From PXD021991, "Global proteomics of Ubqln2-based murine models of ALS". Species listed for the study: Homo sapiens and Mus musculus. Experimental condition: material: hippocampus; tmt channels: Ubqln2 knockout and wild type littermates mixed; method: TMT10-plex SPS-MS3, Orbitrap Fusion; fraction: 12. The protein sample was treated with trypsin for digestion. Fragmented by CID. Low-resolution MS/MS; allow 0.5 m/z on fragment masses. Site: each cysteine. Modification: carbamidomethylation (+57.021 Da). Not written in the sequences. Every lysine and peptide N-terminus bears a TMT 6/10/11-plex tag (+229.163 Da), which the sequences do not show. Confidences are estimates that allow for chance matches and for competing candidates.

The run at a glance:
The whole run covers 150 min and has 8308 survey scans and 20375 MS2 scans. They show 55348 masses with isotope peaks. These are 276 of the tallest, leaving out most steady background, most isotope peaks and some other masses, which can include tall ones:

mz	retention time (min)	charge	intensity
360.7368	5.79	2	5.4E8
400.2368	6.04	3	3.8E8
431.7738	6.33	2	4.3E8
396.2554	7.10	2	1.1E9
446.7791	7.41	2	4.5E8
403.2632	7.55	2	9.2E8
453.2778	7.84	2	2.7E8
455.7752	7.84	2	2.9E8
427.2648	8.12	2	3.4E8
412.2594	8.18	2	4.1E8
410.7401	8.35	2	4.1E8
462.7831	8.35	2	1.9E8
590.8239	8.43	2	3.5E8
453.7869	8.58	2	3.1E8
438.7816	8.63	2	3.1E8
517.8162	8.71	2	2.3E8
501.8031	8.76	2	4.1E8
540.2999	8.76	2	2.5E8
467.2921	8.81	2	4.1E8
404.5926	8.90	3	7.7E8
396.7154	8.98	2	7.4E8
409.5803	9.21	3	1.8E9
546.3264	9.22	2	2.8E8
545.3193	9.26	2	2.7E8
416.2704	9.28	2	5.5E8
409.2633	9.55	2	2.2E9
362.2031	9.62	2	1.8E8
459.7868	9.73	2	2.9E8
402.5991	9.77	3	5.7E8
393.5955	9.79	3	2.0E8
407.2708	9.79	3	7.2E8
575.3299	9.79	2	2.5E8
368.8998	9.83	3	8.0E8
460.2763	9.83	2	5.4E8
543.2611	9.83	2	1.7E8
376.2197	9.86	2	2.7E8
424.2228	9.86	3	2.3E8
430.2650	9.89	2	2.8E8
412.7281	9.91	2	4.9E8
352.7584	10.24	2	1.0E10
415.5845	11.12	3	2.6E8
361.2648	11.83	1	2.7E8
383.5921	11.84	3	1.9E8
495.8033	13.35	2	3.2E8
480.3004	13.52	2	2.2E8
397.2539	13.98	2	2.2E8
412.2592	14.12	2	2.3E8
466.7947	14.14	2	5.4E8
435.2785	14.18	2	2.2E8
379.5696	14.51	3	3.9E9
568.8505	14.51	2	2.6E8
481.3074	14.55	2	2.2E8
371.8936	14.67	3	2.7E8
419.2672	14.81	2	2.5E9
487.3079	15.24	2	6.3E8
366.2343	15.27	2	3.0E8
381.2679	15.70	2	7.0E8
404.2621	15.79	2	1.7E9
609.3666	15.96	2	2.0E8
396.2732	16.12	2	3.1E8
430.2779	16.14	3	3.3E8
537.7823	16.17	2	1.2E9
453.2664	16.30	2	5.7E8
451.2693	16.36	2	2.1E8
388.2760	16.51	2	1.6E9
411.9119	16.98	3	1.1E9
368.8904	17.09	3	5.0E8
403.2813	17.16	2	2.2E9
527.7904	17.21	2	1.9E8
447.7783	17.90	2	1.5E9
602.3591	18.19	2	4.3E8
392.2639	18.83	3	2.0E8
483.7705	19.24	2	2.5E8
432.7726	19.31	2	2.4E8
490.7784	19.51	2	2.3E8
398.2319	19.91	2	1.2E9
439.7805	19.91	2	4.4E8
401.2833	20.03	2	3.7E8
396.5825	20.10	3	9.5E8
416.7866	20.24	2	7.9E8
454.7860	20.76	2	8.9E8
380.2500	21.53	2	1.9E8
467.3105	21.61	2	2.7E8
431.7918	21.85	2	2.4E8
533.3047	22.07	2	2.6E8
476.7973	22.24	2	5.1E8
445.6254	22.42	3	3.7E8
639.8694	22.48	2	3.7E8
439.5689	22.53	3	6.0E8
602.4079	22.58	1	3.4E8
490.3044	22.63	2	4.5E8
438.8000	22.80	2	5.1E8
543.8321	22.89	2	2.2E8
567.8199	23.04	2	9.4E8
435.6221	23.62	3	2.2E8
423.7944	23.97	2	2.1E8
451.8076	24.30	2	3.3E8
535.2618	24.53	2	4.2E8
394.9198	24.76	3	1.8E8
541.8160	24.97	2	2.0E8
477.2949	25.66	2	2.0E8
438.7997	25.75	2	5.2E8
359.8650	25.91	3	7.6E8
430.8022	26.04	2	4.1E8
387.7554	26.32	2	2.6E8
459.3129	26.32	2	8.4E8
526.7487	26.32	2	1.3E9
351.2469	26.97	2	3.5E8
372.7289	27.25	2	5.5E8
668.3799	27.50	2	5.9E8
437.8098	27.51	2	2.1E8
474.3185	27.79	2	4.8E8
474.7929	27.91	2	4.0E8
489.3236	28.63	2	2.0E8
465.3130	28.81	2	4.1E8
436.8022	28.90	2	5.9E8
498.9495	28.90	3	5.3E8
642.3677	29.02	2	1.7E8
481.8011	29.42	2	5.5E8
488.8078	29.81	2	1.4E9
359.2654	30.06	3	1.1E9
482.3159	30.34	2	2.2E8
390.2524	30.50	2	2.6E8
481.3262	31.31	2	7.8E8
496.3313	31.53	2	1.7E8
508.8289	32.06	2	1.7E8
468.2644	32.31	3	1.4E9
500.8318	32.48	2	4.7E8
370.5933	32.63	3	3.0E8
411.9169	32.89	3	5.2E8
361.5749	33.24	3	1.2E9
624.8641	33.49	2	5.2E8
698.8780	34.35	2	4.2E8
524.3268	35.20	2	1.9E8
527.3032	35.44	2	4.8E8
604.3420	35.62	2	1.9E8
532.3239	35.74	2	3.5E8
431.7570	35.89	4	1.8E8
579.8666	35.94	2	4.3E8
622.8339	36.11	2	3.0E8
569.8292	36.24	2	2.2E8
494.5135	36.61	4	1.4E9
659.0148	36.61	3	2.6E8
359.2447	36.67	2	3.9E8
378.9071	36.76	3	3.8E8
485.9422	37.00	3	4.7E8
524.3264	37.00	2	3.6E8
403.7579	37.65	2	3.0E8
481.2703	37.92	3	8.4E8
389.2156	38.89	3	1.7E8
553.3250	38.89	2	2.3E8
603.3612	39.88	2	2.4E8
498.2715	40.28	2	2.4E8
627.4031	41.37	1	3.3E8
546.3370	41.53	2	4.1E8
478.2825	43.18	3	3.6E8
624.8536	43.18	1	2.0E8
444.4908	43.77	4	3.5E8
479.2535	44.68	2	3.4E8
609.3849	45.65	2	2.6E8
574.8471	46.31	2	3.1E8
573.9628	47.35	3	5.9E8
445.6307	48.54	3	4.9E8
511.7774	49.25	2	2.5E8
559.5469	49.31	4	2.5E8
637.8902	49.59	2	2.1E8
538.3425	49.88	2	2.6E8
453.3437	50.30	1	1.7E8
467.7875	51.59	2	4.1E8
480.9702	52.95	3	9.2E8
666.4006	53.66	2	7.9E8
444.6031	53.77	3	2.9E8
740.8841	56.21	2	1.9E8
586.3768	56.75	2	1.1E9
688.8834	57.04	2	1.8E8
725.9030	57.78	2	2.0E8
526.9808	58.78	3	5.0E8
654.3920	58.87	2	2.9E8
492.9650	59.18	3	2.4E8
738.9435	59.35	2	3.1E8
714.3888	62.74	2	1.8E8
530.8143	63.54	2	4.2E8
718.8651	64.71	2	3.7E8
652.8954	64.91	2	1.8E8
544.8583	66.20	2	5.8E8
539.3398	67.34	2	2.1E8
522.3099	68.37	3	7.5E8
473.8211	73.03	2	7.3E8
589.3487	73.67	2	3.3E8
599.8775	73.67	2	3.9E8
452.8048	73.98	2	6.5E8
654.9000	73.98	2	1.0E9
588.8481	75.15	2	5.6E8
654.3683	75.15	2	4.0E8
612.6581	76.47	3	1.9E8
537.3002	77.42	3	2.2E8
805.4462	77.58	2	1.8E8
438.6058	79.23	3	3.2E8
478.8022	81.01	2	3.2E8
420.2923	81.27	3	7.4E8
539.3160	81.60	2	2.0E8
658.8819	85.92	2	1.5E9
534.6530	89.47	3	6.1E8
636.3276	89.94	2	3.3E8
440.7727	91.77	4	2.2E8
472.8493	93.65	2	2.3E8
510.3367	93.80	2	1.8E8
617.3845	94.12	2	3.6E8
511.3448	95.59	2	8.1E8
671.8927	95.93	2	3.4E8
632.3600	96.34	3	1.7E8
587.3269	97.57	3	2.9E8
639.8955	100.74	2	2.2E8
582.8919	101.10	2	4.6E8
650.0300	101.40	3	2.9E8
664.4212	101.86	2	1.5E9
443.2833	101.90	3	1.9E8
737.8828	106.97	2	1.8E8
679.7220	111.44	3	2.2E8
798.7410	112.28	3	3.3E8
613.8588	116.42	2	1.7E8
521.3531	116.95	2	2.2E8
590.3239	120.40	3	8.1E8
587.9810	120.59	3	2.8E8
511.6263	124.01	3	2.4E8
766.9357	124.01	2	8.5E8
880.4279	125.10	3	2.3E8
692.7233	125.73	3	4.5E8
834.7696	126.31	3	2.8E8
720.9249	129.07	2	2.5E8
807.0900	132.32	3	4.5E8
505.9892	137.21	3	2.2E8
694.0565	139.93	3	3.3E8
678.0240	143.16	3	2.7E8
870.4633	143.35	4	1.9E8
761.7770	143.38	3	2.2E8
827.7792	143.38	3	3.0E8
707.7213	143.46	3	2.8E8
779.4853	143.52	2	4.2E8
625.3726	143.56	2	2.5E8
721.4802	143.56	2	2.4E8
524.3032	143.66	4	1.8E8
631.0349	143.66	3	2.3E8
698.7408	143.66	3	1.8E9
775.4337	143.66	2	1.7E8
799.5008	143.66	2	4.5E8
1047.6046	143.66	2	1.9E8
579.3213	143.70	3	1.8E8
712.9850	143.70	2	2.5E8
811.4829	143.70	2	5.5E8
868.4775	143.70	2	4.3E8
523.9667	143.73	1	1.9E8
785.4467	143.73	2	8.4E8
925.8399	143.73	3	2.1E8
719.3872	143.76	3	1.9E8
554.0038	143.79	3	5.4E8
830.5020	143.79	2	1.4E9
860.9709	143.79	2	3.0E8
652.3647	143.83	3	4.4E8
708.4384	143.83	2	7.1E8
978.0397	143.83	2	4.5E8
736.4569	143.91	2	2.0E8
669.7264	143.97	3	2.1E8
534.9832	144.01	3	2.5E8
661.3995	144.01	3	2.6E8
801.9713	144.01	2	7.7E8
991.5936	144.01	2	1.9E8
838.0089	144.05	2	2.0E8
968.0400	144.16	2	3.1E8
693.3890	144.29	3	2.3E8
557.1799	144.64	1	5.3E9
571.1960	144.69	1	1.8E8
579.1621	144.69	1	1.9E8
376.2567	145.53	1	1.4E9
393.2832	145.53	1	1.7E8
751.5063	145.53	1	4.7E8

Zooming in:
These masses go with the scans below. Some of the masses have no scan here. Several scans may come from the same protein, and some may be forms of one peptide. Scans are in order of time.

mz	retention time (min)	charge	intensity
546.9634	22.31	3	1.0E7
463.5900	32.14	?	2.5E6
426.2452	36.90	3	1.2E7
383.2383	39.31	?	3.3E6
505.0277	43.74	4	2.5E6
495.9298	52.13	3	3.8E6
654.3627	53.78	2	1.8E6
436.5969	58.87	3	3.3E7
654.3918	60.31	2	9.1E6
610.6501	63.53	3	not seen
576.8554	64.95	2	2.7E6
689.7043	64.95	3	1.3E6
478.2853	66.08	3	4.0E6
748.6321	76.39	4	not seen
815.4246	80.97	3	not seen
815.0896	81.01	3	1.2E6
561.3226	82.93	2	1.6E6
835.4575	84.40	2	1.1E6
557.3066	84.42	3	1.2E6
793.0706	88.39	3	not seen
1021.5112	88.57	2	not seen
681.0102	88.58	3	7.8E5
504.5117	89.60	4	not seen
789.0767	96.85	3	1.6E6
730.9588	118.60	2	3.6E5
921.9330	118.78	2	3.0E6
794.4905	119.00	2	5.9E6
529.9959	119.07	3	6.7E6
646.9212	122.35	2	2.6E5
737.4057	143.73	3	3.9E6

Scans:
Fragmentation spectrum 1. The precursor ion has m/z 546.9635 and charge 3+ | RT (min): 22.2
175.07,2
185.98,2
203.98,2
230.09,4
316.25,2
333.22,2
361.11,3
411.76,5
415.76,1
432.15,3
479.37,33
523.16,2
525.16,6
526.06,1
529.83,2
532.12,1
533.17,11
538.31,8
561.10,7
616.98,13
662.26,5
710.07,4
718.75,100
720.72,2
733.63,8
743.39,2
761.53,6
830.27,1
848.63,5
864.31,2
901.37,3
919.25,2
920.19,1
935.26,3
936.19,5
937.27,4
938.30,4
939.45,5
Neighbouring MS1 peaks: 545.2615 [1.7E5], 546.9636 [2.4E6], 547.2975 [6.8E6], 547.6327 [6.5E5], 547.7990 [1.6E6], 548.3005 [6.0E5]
Best match: unknown

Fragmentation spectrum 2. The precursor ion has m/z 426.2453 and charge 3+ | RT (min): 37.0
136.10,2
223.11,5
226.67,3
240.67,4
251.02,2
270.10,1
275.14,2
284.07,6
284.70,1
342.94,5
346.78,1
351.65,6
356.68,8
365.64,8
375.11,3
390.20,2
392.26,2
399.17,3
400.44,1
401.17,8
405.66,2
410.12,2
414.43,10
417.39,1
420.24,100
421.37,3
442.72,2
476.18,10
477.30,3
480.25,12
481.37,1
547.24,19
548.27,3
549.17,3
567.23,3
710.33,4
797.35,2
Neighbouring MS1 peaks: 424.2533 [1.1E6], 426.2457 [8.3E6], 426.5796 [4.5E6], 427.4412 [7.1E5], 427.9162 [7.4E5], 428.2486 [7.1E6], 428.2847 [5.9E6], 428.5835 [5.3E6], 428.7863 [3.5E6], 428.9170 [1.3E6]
Best match: LHSYATSIR
Estimated confidence: very strong
From: Isocitrate dehydrogenase [NAD] subunit gamma 1, mitochondrial (Idh3g, P70404)
Peaks accounted for: b2++ (240.67), b3++ (284.07), b4-H2O++ (356.68), b4++ (365.64), y3 (375.11), y7-H2O++ (390.20), y7++ (399.17), b5++ (401.17), parent-H2O+++ (420.24), b6-H2O++ (442.72), y4 (476.18), y4 iso1 (477.30), b2 (480.25), b2 iso1 (481.37), y5 (547.24), y5 iso1 (548.27), b3 (567.23), y6 (710.33), y7 (797.35)

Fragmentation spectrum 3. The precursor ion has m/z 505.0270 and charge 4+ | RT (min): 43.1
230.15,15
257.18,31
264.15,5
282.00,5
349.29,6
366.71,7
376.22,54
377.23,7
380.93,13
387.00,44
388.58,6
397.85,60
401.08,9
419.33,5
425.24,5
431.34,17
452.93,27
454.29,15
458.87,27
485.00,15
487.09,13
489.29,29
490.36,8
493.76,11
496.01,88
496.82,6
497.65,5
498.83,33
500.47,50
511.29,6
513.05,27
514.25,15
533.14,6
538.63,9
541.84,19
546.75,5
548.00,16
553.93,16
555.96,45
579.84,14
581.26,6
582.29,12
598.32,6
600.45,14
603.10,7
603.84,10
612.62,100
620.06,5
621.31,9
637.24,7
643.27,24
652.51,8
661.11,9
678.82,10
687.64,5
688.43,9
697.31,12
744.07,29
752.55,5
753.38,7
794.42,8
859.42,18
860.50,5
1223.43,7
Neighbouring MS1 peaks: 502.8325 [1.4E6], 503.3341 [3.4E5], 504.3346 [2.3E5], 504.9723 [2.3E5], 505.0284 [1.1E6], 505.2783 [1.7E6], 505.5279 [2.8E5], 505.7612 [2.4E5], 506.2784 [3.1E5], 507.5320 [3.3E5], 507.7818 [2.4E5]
Best match: GNIETN(deam)HNLPPSHK
Estimated confidence: very strong
From: Isocitrate dehydrogenase [NAD] subunit gamma 1, mitochondrial (Idh3g, P70404)
Peaks accounted for: y2++ (257.18), y4++ (349.29), y1 (376.22), y1 iso1 (377.23), y8+++ (387.00), y5++ (397.85), b2 (401.08), y6++ (454.29), y10+++ (458.87), b7++ (498.83), parent-H2O++++ (500.47), y7++ (511.29), b8-H2O++ (546.75), b13+++ (548.00), b8++ (555.96), y8++ (579.84), y3-H2O (582.29), y3 (600.45), b9++ (612.62), y9++ (637.24), b4 (643.27), b10++ (661.11), y10-H2O++ (678.82), y4 (697.31), y11++ (752.55), y5 (794.42), b6 (859.42), b6 iso1 (860.50), b9 (1223.43)

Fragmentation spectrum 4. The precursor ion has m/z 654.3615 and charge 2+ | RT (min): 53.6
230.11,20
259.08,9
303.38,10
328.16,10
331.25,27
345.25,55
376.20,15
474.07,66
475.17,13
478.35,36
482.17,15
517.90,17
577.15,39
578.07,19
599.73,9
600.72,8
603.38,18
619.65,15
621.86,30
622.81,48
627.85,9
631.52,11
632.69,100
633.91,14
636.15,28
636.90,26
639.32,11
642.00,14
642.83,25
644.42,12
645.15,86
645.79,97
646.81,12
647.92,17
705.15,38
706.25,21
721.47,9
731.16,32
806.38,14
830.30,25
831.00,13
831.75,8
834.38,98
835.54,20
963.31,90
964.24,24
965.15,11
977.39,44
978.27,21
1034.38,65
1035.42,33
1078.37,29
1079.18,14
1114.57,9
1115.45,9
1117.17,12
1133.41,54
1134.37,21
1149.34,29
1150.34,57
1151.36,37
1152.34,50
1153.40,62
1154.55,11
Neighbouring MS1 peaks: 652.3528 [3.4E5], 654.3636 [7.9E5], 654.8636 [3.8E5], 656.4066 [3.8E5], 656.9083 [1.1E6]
Best match: TFVQEEAVR
Estimated confidence: very strong
From: Centrosomal protein of 97 kDa (Cep97, Q9CZ62)
Peaks accounted for: y3 (345.25), y4 (474.07), y4 iso1 (475.17), b3 (577.15), b3 iso1 (578.07), parent-H2O++ (645.15), b4 (705.15), b4 iso1 (706.25), y6 (731.16), y7 (830.30), b5 (834.38), b5 iso1 (835.54), b6 (963.31), b6 iso1 (964.24), y8 (977.39), y8 iso1 (978.27), b7 (1034.38), b7 iso1 (1035.42), b8-H2O (1115.45), b8 (1133.41), b8 iso1 (1134.37)

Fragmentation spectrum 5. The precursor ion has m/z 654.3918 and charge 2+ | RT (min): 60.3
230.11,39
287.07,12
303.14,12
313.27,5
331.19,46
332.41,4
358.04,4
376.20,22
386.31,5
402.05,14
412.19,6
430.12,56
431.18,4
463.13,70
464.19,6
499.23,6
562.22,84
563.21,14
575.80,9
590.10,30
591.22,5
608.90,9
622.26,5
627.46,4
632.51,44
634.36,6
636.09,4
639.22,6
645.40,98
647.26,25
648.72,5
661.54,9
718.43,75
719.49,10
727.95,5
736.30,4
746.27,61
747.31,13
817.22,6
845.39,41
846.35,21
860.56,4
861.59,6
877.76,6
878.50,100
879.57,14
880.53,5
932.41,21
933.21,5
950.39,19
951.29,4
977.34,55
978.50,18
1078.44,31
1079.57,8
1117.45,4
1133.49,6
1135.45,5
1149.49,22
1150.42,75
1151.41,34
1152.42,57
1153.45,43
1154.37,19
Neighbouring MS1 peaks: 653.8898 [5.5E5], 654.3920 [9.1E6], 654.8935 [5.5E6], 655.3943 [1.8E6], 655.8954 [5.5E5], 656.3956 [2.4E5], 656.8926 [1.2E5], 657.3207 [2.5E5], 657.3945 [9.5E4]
Best match: TVCGVVSK
Estimated confidence: very strong
From: Hexokinase-1 (Hk1, P17710)
Peaks accounted for: a1 (303.14), b1 (331.19), y1-H2O (358.04), y1 (376.20), a2 (402.05), b2-H2O (412.19), b2 (430.12), b2 iso1 (431.18), y2 (463.13), y2 iso1 (464.19), y3 or a3 (562.22), b3 (590.10), b3 iso1 (591.22), parent-H2O++ (645.40), b4 (647.26), y4 (661.54), y5 (718.43), y5 iso1 (719.49), b5 (746.27), b5 iso1 (747.31), b6 (845.39), b6 iso1 (846.35), y6 (878.50), y6 iso1 (879.57), b7 (932.41), y7 (977.34), y7 iso1 (978.50)

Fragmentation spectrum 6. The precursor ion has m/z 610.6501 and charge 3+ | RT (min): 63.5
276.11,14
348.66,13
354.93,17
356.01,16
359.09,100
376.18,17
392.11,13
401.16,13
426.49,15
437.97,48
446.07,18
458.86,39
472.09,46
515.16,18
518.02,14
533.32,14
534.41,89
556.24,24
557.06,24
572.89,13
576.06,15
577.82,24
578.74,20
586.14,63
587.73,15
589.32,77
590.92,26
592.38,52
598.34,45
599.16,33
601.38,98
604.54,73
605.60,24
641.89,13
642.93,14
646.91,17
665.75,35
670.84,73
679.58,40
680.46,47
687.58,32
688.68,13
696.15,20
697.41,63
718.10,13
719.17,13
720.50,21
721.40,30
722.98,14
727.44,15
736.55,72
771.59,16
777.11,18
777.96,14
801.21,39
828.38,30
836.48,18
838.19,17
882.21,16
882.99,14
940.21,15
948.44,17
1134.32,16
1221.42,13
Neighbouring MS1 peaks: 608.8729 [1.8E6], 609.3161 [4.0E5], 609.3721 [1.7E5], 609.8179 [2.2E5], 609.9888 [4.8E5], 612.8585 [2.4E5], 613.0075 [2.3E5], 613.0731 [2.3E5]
Best match: IQDQSFGESHIPSR
Estimated confidence: very strong
From: Phosphatase and actin regulator 4 (Phactr4, Q501J7)
Peaks accounted for: y3 (359.09), y4 (472.09), y9++ (515.16), b3 (586.14), parent-H2O+++ (604.54), b10-H2O++ (670.84), b10++ (679.58), y12++ (680.46), y6 (696.15), b11-H2O++ (727.44), b11++ (736.55), b5 (801.21), b13++ (828.38), y8 (882.21), b6 (948.44), b8 (1134.32), b9 (1221.42)

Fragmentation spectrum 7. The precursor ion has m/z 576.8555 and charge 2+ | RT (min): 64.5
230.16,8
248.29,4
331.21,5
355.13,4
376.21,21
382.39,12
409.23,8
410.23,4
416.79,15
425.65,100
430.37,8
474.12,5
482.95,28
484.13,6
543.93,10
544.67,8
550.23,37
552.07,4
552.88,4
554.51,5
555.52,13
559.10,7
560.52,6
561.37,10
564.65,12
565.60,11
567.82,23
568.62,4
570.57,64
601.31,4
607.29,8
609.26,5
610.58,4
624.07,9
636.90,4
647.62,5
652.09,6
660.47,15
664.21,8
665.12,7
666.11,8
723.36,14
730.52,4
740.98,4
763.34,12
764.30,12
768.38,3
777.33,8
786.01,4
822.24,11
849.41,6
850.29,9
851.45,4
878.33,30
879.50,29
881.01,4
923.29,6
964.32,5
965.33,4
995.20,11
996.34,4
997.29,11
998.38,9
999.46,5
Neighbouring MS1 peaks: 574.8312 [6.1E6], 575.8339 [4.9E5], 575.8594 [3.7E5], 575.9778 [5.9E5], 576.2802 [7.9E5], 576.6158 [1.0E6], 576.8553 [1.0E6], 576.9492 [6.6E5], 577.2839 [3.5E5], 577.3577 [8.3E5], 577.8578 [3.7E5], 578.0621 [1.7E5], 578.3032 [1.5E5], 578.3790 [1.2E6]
Best match: TVHVGGVVR
Estimated confidence: strong
From: Ribosome biogenesis protein BOP1 (Bop1, P97452)
Peaks accounted for: b1 (331.21), y3-H2O (355.13), parent-H2O++ (567.82), y7 or b5 (723.36), b7 (879.50)

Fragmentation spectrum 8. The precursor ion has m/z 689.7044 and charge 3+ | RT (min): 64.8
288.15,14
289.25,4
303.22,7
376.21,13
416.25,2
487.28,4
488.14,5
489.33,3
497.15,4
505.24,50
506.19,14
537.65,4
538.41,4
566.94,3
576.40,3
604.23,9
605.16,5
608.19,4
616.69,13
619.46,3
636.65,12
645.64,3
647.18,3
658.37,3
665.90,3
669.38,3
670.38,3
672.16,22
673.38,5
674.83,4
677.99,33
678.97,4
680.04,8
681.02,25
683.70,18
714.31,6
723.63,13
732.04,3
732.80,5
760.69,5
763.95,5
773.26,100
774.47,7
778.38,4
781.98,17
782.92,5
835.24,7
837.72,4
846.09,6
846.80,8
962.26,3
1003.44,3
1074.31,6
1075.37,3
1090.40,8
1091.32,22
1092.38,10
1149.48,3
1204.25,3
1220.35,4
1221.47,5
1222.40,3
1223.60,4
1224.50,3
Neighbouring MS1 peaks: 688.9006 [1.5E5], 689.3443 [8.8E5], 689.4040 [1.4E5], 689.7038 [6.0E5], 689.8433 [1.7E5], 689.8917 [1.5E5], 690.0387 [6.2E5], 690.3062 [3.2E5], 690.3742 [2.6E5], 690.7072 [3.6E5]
Best match: DVNGTTSGIGTGSSVEK
Estimated confidence: strong
From: Sodium channel protein type 1 subunit alpha (Scn1a, A2APX8)
Peaks accounted for: y1 (376.21), y8++ (497.15), y2 (505.24), y2 iso1 (506.19), b9++ (537.65), y3 (604.23), b11++ or y11-H2O++ (616.69), b12-H2O++ or b12-NH3++ (636.65), b13-H2O++ (680.04), parent-H2O+++ (683.70), b14-H2O++ or b14-NH3++ (723.63), b15-H2O++ (773.26), y5 (778.38), b15++ (781.98), y6 (835.24), b16++ (846.80), b9 (1074.31), b9 iso1 (1075.37)

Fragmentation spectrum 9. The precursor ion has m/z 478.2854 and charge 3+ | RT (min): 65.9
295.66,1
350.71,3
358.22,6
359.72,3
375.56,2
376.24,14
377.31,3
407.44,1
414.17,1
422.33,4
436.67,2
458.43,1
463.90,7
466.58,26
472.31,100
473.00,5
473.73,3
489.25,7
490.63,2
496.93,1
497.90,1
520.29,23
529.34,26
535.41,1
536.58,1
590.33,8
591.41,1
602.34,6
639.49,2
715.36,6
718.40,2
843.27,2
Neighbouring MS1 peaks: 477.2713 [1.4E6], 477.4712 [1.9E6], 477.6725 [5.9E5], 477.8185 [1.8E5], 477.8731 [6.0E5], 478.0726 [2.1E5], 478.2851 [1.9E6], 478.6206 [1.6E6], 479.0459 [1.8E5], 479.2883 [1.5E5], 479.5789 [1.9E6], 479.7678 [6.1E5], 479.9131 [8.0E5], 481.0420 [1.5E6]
Best match: DQEIQTLK
Estimated confidence: very strong
From: Homer protein homolog 3 (HOMER3, Q9NSC5, Homo sapiens)
Peaks accounted for: y4-H2O++ (350.71), y4++ (359.72), y1 (376.24), y1 iso1 (377.31), b5++ (422.33), b6-H2O++ (463.90), y2 (489.25), b7-H2O++ (520.29), b7++ (529.34), y3 (590.33), y3 iso1 (591.41), b3 (602.34), b4 (715.36), y4 (718.40), b5 (843.27)

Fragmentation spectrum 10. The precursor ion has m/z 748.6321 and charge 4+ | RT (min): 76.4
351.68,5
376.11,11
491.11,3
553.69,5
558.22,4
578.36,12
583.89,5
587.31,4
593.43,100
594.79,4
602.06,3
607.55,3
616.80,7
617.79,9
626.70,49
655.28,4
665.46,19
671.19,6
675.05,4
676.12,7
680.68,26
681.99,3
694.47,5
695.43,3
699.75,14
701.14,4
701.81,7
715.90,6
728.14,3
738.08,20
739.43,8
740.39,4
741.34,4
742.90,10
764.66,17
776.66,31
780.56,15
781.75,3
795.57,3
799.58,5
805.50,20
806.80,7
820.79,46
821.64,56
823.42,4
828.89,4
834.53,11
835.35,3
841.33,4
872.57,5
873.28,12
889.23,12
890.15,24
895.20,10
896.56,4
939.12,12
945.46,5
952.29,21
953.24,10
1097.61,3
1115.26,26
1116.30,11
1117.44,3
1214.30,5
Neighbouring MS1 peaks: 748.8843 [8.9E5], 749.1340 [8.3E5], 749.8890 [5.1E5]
Best match: TSPTSGEGTRPGGIIHVYGDDSSDK
Estimated confidence: very strong
From: C-Jun-amino-terminal kinase-interacting protein 3 (Mapk8ip3, Q9ESN9)
Peaks accounted for: y1 (376.11), y2 (491.11), y3 (578.36), b16+++ (593.43), b17+++ (626.70), y4 (665.46), b18+++ (680.68), b20+++ (738.08), b14++ (764.66), b21+++ (776.66), b22+++ (805.50), b15++ (820.79), b23+++ (834.53), b7 (889.23), y6 (895.20), b17++ (939.12), y7 (952.29), y7 iso1 (953.24), y8 (1115.26), y8 iso1 (1116.30), y9 (1214.30)

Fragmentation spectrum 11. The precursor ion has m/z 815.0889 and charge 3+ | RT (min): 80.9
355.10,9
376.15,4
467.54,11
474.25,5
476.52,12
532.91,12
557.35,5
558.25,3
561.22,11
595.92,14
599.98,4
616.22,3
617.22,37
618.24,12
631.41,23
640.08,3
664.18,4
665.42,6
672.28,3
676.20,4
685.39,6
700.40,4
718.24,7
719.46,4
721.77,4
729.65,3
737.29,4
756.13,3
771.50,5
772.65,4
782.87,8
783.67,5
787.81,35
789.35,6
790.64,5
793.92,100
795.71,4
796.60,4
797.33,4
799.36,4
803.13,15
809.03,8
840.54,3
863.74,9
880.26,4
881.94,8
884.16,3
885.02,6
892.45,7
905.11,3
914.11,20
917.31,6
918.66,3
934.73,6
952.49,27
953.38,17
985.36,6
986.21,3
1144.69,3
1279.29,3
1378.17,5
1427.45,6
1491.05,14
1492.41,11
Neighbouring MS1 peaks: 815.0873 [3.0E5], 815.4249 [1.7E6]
Best match: EDSDIQM(ox)GSAVLPHTPGSK
Estimated confidence: very strong
From: Receptor-type tyrosine-protein phosphatase zeta (Ptprz1, B9EKR1)
Peaks accounted for: y1 (376.15), b2 (474.25), b7++ (532.91), b3 (561.22), b9-H2O++ (595.92), y4 (617.22), b10-H2O++ (631.41), b4 (676.20), y5-H2O (700.40), b12-H2O++ (737.29), b5 (789.35), b14++ (863.74), b15++ (914.11), b6 (917.31), y7 (952.49), y7 iso1 (953.38)

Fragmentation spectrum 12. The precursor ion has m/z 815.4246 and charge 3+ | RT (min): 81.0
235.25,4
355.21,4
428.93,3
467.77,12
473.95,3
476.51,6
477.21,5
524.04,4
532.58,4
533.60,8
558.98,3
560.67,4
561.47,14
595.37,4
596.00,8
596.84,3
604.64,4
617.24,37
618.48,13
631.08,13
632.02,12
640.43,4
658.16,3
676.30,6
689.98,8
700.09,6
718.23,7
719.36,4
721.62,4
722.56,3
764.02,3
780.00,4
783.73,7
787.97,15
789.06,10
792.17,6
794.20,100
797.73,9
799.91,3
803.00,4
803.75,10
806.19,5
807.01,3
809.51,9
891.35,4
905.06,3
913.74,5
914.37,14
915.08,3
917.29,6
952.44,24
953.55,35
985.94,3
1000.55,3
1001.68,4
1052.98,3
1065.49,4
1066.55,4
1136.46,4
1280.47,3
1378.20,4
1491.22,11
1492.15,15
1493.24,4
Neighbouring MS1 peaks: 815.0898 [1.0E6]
Best match: EDSDIQM(ox)GSAVLPHTPGSK selected as M+1
Estimated confidence: very strong
From: Receptor-type tyrosine-protein phosphatase zeta (Ptprz1, B9EKR1)
Peaks accounted for: b2 (473.95), b8++ or b3 (561.47), b9++ (604.64), y4 (617.24), b10-H2O++ (631.08), b10++ (640.43), b4-H2O (658.16), b4 (676.30), y5 (718.23), y5 iso1 (719.36), y13++ (764.02), b15++ (914.37), b6 (917.29), y7 (952.44), b16-H2O++ (953.55), y8 (1065.49)

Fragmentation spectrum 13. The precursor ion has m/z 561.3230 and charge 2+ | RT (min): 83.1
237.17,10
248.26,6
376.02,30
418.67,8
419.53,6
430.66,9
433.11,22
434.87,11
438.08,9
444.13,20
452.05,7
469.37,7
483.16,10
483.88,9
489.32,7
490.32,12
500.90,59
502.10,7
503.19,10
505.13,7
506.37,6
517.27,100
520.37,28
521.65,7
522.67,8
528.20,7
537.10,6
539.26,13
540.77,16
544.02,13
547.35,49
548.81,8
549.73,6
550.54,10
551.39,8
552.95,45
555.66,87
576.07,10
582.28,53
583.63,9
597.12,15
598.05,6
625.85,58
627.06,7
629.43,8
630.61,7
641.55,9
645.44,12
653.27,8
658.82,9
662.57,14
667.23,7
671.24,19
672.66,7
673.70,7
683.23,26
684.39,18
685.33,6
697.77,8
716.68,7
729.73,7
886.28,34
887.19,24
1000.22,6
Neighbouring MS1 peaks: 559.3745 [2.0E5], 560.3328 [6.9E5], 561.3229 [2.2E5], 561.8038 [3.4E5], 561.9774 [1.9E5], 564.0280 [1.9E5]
Best match: not identified

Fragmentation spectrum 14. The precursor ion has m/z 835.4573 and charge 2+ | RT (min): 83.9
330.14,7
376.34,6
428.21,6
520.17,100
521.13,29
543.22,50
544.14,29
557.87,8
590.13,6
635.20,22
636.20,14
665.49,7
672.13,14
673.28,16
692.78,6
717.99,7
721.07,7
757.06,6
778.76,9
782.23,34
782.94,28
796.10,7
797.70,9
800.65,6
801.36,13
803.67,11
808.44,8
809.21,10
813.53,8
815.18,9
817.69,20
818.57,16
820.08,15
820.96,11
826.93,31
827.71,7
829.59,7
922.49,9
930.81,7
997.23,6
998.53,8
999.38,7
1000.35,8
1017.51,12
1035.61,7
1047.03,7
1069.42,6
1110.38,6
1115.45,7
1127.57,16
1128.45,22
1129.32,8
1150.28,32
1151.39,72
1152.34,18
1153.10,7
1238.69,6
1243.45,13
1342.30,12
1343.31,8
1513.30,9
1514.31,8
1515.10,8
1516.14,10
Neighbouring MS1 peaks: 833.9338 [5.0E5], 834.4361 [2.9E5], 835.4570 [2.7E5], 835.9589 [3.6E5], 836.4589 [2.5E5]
Best match: VVDEYSLN(deam)SGK
Estimated confidence: very strong
From: Hexokinase-1 (Hk1, P17710)
Peaks accounted for: y1 (376.34), b2 (428.21), y3 (520.17), y3 iso1 (521.13), b3 (543.22), y4 (635.20), b4 (672.13), b6 (922.49), y7 (998.53), b7-H2O (1017.51), b7 (1035.61), y8-NH3 (1110.38), y8 (1127.57), b8 (1150.28)

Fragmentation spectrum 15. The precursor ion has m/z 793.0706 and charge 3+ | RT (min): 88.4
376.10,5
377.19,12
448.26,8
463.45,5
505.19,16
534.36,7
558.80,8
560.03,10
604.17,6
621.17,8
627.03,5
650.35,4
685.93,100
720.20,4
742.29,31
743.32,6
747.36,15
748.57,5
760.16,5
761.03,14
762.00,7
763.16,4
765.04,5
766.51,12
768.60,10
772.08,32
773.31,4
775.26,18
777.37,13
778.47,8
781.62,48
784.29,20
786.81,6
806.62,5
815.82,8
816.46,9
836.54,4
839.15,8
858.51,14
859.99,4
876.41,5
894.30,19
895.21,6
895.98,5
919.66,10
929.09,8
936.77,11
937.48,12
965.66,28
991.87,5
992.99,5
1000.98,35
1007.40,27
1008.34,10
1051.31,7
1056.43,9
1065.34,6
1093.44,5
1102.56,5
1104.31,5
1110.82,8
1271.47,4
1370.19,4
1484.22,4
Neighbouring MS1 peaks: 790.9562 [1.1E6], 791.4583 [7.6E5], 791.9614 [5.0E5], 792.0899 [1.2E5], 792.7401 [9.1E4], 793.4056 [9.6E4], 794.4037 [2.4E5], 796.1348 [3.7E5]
Best match: AQENADPTTNVLFNQGATTR
Estimated confidence: very strong
From: Melanoma-associated antigen D1 (Tro, Q6DIC6)
Peaks accounted for: y3 (377.19), y4 (448.26), y5 (505.19), b11++ (685.93), b12++ (742.29), y7 (747.36), b13++ (815.82), b6 (858.51), y8-H2O (876.41), y8 (894.30), y8 iso1 (895.21), b15++ (936.77), b16++ (965.66), b17-H2O++ (991.87), b17++ (1000.98), y9 (1007.40), y9 iso1 (1008.34), b8 (1056.43), b10 (1271.47)

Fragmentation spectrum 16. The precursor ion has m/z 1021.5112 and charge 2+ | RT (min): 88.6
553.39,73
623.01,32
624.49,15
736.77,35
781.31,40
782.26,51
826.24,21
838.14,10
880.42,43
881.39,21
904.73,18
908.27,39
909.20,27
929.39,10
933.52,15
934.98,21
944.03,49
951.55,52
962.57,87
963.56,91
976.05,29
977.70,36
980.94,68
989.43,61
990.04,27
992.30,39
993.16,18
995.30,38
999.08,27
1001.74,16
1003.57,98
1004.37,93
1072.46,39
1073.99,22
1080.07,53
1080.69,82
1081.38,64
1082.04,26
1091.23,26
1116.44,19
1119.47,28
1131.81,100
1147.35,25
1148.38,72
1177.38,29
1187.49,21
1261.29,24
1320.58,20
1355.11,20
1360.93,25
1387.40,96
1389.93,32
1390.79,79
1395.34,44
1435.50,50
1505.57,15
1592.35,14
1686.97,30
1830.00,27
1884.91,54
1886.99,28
Best match: CYVELGEPQ(deam)EACK
Estimated confidence: moderate
Other candidates: CYVELGEPQEACK selected as M+1 - very weak
The extra dalton could be deamidation or an isotope peak.
From: Regulator of microtubule dynamics protein 2 (Rmdn2, Q8BSE0)
Peaks accounted for, assuming the first: b2 (553.39), a3 (624.49), b4 (781.31), b6-H2O (933.52), b6 (951.55), y6 (962.57), b7 (1080.69), y8 (1148.38), y10 (1390.79)

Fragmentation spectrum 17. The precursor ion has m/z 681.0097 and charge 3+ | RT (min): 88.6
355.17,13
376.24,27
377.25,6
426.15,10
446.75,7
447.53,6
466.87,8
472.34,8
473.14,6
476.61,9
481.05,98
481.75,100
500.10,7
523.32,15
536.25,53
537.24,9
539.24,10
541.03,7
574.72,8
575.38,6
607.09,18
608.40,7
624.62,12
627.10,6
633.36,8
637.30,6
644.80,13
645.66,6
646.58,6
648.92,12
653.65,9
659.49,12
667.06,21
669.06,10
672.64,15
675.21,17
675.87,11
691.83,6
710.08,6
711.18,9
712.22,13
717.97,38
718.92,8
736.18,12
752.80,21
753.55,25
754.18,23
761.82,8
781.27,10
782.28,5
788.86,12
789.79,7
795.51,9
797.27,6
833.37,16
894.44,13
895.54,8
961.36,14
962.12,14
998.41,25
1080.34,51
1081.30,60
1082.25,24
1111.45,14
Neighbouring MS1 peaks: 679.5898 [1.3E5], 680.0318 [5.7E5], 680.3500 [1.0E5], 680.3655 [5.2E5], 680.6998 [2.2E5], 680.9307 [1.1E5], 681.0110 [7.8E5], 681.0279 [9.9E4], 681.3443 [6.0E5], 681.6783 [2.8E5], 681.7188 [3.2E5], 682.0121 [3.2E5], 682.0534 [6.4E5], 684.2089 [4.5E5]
Best match: CYVELGEPQEACK
Estimated confidence: very strong
From: Regulator of microtubule dynamics protein 2 (Rmdn2, Q8BSE0)
Peaks accounted for: y1 (376.24), y1 iso1 (377.25), b6++ (476.61), y6++ (481.05), y2 (536.25), y2 iso1 (537.24), y3 (607.09), b9++ (653.65), parent-H2O+++ (675.21), b10++ (717.97), y4 (736.18), b11++ (753.55), b4 (781.27), b4 iso1 (782.28), b12++ (833.37), b5 (894.44), b5 iso1 (895.54), y6 (961.36), b7 (1080.34)

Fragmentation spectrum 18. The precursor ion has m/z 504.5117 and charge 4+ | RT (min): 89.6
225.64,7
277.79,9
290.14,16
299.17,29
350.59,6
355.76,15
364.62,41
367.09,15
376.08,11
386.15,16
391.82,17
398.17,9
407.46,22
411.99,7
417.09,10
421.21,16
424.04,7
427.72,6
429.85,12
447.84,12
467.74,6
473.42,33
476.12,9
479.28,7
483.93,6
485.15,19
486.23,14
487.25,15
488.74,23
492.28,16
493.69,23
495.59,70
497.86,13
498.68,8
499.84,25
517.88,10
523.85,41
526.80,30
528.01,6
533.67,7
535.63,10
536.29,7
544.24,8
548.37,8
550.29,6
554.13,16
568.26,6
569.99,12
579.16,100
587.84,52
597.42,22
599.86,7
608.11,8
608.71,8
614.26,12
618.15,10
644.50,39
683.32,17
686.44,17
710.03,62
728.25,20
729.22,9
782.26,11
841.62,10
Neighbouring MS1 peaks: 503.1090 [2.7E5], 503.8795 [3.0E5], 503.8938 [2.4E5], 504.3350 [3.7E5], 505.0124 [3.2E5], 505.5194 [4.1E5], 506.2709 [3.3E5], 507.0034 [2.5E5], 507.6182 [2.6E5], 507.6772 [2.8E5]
Best match: HTEMIQTYVEHIER
Estimated confidence: very strong
From: C-Jun-amino-terminal kinase-interacting protein 3 (Mapk8ip3, Q9ESN9)
Peaks accounted for: y4++ (277.79), b3++ (299.17), b4++ (364.62), b1 (367.09), y6++ (391.82), y3 (417.09), b5++ (421.21), y7++ (473.42), b6++ (485.15), y8++ (523.85), b7++ (535.63), y13+++ (550.29), y4 (554.13), y9++ (587.84), b3 (597.42), y10++ (644.50), y5 (683.32), y11++ (710.03), b4 (728.25), b4 iso1 (729.22), y6 (782.26)

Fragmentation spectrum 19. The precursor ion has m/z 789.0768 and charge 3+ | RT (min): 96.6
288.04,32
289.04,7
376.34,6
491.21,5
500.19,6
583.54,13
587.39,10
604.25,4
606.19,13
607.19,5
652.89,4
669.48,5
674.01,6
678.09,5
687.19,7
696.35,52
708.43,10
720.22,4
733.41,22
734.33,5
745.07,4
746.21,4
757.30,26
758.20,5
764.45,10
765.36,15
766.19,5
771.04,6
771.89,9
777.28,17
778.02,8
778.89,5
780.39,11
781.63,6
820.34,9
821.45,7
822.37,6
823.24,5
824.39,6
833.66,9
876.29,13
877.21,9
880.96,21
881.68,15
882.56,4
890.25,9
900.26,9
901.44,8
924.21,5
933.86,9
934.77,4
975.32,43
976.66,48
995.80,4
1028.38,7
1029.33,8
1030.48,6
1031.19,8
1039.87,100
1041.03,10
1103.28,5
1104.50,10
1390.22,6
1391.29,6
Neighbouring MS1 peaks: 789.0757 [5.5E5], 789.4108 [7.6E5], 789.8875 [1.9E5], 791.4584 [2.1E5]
Best match: CTDNGVVPQHQLSISPDIR
Estimated confidence: very strong
From: Adenylate cyclase type 9 (Adcy9, P51830)
Peaks accounted for: y2 (288.04), b2 (491.21), y4 (500.19), y10++ (583.54), y5 or y16+++ (587.39), b3 (606.19), b3 iso1 (607.19), b10++ (669.48), y12++ (696.35), b4 (720.22), b11++ (733.41), b5 (777.28), b13-H2O++ (824.39), b13++ (833.66), b6 (876.29), b6 iso1 (877.21), b14-H2O++ or y16++ (880.96), b14++ (890.25), y8 (900.26), b15++ (933.86), b7 (975.32), y9 (1028.38), b17++ (1039.87)

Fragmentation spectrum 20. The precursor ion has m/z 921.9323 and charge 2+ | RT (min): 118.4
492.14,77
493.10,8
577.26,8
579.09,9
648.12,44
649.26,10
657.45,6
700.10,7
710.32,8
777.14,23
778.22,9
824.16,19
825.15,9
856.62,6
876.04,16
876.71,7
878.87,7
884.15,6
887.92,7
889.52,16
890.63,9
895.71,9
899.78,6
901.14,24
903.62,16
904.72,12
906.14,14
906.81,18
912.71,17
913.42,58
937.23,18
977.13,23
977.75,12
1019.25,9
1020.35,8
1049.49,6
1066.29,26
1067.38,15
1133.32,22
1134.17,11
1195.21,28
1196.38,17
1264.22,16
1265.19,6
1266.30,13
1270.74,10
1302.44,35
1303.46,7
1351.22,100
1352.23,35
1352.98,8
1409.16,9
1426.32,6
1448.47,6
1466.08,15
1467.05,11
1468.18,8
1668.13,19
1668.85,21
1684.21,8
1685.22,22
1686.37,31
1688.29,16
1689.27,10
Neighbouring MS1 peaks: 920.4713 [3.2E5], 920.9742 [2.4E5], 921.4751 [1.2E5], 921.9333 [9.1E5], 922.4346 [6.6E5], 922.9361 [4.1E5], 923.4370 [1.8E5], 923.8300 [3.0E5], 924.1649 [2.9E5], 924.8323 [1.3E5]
Best match: FDSMNLEEACLER
Estimated confidence: very strong
From: Adenylate cyclase type 9 (Adcy9, P51830)
Peaks accounted for: b2 (492.14), b2 iso1 (493.10), y4 (577.26), b3 (579.09), y5 (648.12), y5 iso1 (649.26), b4 (710.32), y6 (777.14), y6 iso1 (778.22), b5 (824.16), b5 iso1 (825.15), y7 (906.14), parent-H2O++ (912.71), b6 (937.23), y8 (1019.25), b7-NH3 (1049.49), b7 (1066.29), b7 iso1 (1067.38), y9 (1133.32), y9 iso1 (1134.17), b8 (1195.21), b8 iso1 (1196.38), y10 (1264.22), y10 iso1 (1265.19), b9 (1266.30), y11 (1351.22), y11 iso1 (1352.23), b10 (1426.32), y12-H2O (1448.47)

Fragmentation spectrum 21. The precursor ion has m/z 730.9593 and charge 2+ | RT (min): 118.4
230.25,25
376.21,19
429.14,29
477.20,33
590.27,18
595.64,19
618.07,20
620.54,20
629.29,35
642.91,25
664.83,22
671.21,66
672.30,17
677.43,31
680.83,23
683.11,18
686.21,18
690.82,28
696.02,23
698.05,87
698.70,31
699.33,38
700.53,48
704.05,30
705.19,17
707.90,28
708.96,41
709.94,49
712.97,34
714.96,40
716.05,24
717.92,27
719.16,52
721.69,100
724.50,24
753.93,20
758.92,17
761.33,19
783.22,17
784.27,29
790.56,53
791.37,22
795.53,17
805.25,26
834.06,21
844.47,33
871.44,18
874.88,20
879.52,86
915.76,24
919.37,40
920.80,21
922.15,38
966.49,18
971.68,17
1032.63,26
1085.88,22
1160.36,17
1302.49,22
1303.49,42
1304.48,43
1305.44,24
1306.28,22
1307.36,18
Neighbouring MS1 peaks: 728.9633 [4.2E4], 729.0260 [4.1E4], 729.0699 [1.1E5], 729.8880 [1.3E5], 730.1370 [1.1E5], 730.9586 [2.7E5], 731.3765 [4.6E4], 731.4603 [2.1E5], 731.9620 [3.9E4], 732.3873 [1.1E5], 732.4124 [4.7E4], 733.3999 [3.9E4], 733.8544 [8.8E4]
Best match: AQLELSLTK
Estimated confidence: very strong
From: Rootletin (Crocc, Q8CJ40)
Peaks accounted for: y1 (376.21), b2 (429.14), y2 (477.20), y3 (590.27), b4 (671.21), b4 iso1 (672.30), y4 (677.43), parent-H2O++ (721.69), b5 (784.27), y5 (790.56), y5 iso1 (791.37), b6 (871.44), y6 (919.37), b7-H2O (966.49), y7 (1032.63), y8 (1160.36)

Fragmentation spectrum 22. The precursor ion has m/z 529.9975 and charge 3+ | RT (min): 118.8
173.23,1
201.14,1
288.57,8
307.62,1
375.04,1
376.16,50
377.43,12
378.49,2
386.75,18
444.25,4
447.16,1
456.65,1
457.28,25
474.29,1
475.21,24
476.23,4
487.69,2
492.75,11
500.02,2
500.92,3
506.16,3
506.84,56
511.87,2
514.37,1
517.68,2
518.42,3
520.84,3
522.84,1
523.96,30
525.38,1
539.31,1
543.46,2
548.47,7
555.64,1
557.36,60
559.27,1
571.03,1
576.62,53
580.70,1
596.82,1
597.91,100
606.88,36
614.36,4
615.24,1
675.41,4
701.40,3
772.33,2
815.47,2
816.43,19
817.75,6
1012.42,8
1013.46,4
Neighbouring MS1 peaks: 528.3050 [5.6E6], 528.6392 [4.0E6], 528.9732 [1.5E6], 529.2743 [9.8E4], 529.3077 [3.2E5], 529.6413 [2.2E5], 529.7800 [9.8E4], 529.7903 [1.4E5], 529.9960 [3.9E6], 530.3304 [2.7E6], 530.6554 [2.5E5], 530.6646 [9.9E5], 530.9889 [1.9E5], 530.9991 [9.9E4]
Best match: LTGISDPVTVK
Estimated confidence: very strong
From: Noelin (Olfm1, O88998)
Peaks accounted for: y3++ (288.57), y1 (376.16), y5++ (386.75), b7++ or y2-H2O (457.28), y2 (475.21), y2 iso1 (476.23), b8++ (506.84), parent-H2O+++ (523.96), b9-H2O++ (548.47), b9++ (557.36), b10-H2O++ (597.91), b10++ (606.88), b4 (614.36), b4 iso1 (615.24), y4 (675.41), b5 (701.40), b6 (816.43), b8 (1012.42), b8 iso1 (1013.46)

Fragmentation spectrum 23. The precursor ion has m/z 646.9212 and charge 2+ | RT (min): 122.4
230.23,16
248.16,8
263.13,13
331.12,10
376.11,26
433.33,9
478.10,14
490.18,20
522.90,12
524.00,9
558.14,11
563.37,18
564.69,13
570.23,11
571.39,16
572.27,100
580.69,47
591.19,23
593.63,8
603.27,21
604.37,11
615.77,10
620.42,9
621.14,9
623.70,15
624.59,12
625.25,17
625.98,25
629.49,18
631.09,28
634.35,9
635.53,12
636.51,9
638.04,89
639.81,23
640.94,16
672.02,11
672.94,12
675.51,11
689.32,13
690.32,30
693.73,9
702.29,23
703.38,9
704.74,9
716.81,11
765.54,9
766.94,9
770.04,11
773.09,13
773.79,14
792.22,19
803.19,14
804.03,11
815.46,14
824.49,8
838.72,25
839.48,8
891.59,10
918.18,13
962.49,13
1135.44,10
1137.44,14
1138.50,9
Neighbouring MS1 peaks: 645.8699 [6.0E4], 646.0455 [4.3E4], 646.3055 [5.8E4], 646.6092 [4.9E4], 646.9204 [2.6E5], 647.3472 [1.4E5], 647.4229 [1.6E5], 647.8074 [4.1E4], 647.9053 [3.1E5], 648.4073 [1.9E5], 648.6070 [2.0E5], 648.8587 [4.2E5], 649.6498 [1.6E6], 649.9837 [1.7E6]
Best match: TFIVLNK
Estimated confidence: strong
From: Sodium channel protein type 1 subunit alpha (Scn1a, A2APX8) (or a close relative)
Peaks accounted for: b1 (331.12), y1 (376.11), b2 (478.10), y2 (490.18), b3 (591.19), y3 (603.27), y3 iso1 (604.37), parent-H2O++ (638.04), b4 (690.32), y4 (702.29), y4 iso1 (703.38), y5 (815.46), y6 (962.49)

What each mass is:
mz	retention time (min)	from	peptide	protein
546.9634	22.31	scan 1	unassigned	-
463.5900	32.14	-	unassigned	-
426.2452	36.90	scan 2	LHSYATSIR	Idh3g
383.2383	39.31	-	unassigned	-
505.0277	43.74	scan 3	GNIETN(deam)HNLPPSHK	Idh3g
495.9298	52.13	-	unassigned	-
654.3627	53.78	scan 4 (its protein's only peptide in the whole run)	TFVQEEAVR	Cep97 (rests on one peptide)
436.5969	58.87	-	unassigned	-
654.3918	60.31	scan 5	TVCGVVSK	Hk1
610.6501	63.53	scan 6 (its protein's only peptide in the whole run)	IQDQSFGESHIPSR	Phactr4 (rests on one peptide)
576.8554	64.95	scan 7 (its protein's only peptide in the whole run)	TVHVGGVVR	Bop1 (rests on one peptide)
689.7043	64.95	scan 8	DVNGTTSGIGTGSSVEK	Scn1a
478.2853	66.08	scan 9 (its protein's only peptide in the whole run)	DQEIQTLK	HOMER3 (rests on one peptide)
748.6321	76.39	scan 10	TSPTSGEGTRPGGIIHVYGDDSSDK	Mapk8ip3
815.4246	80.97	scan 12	EDSDIQM(ox)GSAVLPHTPGSK selected as M+1	Ptprz1
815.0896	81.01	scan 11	EDSDIQM(ox)GSAVLPHTPGSK	Ptprz1
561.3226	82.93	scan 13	unassigned	-
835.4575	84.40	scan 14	VVDEYSLN(deam)SGK	Hk1
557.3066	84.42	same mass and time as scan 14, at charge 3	VVDEYSLN(deam)SGK	Hk1
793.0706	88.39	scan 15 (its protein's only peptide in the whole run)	AQENADPTTNVLFNQGATTR	Tro (rests on one peptide)
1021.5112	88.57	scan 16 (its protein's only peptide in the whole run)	CYVELGEPQ(deam)EACK (uncertain)	Rmdn2 (rests on one peptide)
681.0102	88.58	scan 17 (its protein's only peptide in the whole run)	CYVELGEPQEACK	Rmdn2 (rests on one peptide)
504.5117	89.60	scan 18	HTEMIQTYVEHIER	Mapk8ip3
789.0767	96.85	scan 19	CTDNGVVPQHQLSISPDIR	Adcy9
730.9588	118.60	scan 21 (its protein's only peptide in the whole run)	AQLELSLTK	Crocc (rests on one peptide)
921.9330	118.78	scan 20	FDSMNLEEACLER	Adcy9
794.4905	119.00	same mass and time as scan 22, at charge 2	LTGISDPVTVK	Olfm1
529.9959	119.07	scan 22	LTGISDPVTVK	Olfm1
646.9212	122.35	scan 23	TFIVLNK	Scn1a (or a close relative)
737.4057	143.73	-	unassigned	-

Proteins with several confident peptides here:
- Scans 2 and 3: 2 peptides of Isocitrate dehydrogenase [NAD] subunit gamma 1, mitochondrial (Idh3g, P70404). These scans cover residues 116-129 and 341-349 of its 393 residues.
- Scans 5 and 14: 2 peptides of Hexokinase-1 (Hk1, P17710). These scans cover residues 784-794 and 877-884 of its 974 residues.
- Scans 8 and 23: 2 peptides of Sodium channel protein type 1 subunit alpha (Scn1a, A2APX8). These scans cover residues 89-95 and 1078-1094 of its 2009 residues. 1 of the peptides could also come from a close relative.
- Scans 10 and 18: 2 peptides of C-Jun-amino-terminal kinase-interacting protein 3 (Mapk8ip3, Q9ESN9). These scans cover residues 168-181 and 1191-1215 of its 1337 residues.
- Scans 19 and 20: 2 peptides of Adenylate cyclase type 9 (Adcy9, P51830). These scans cover residues 95-107 and 1245-1263 of its 1353 residues.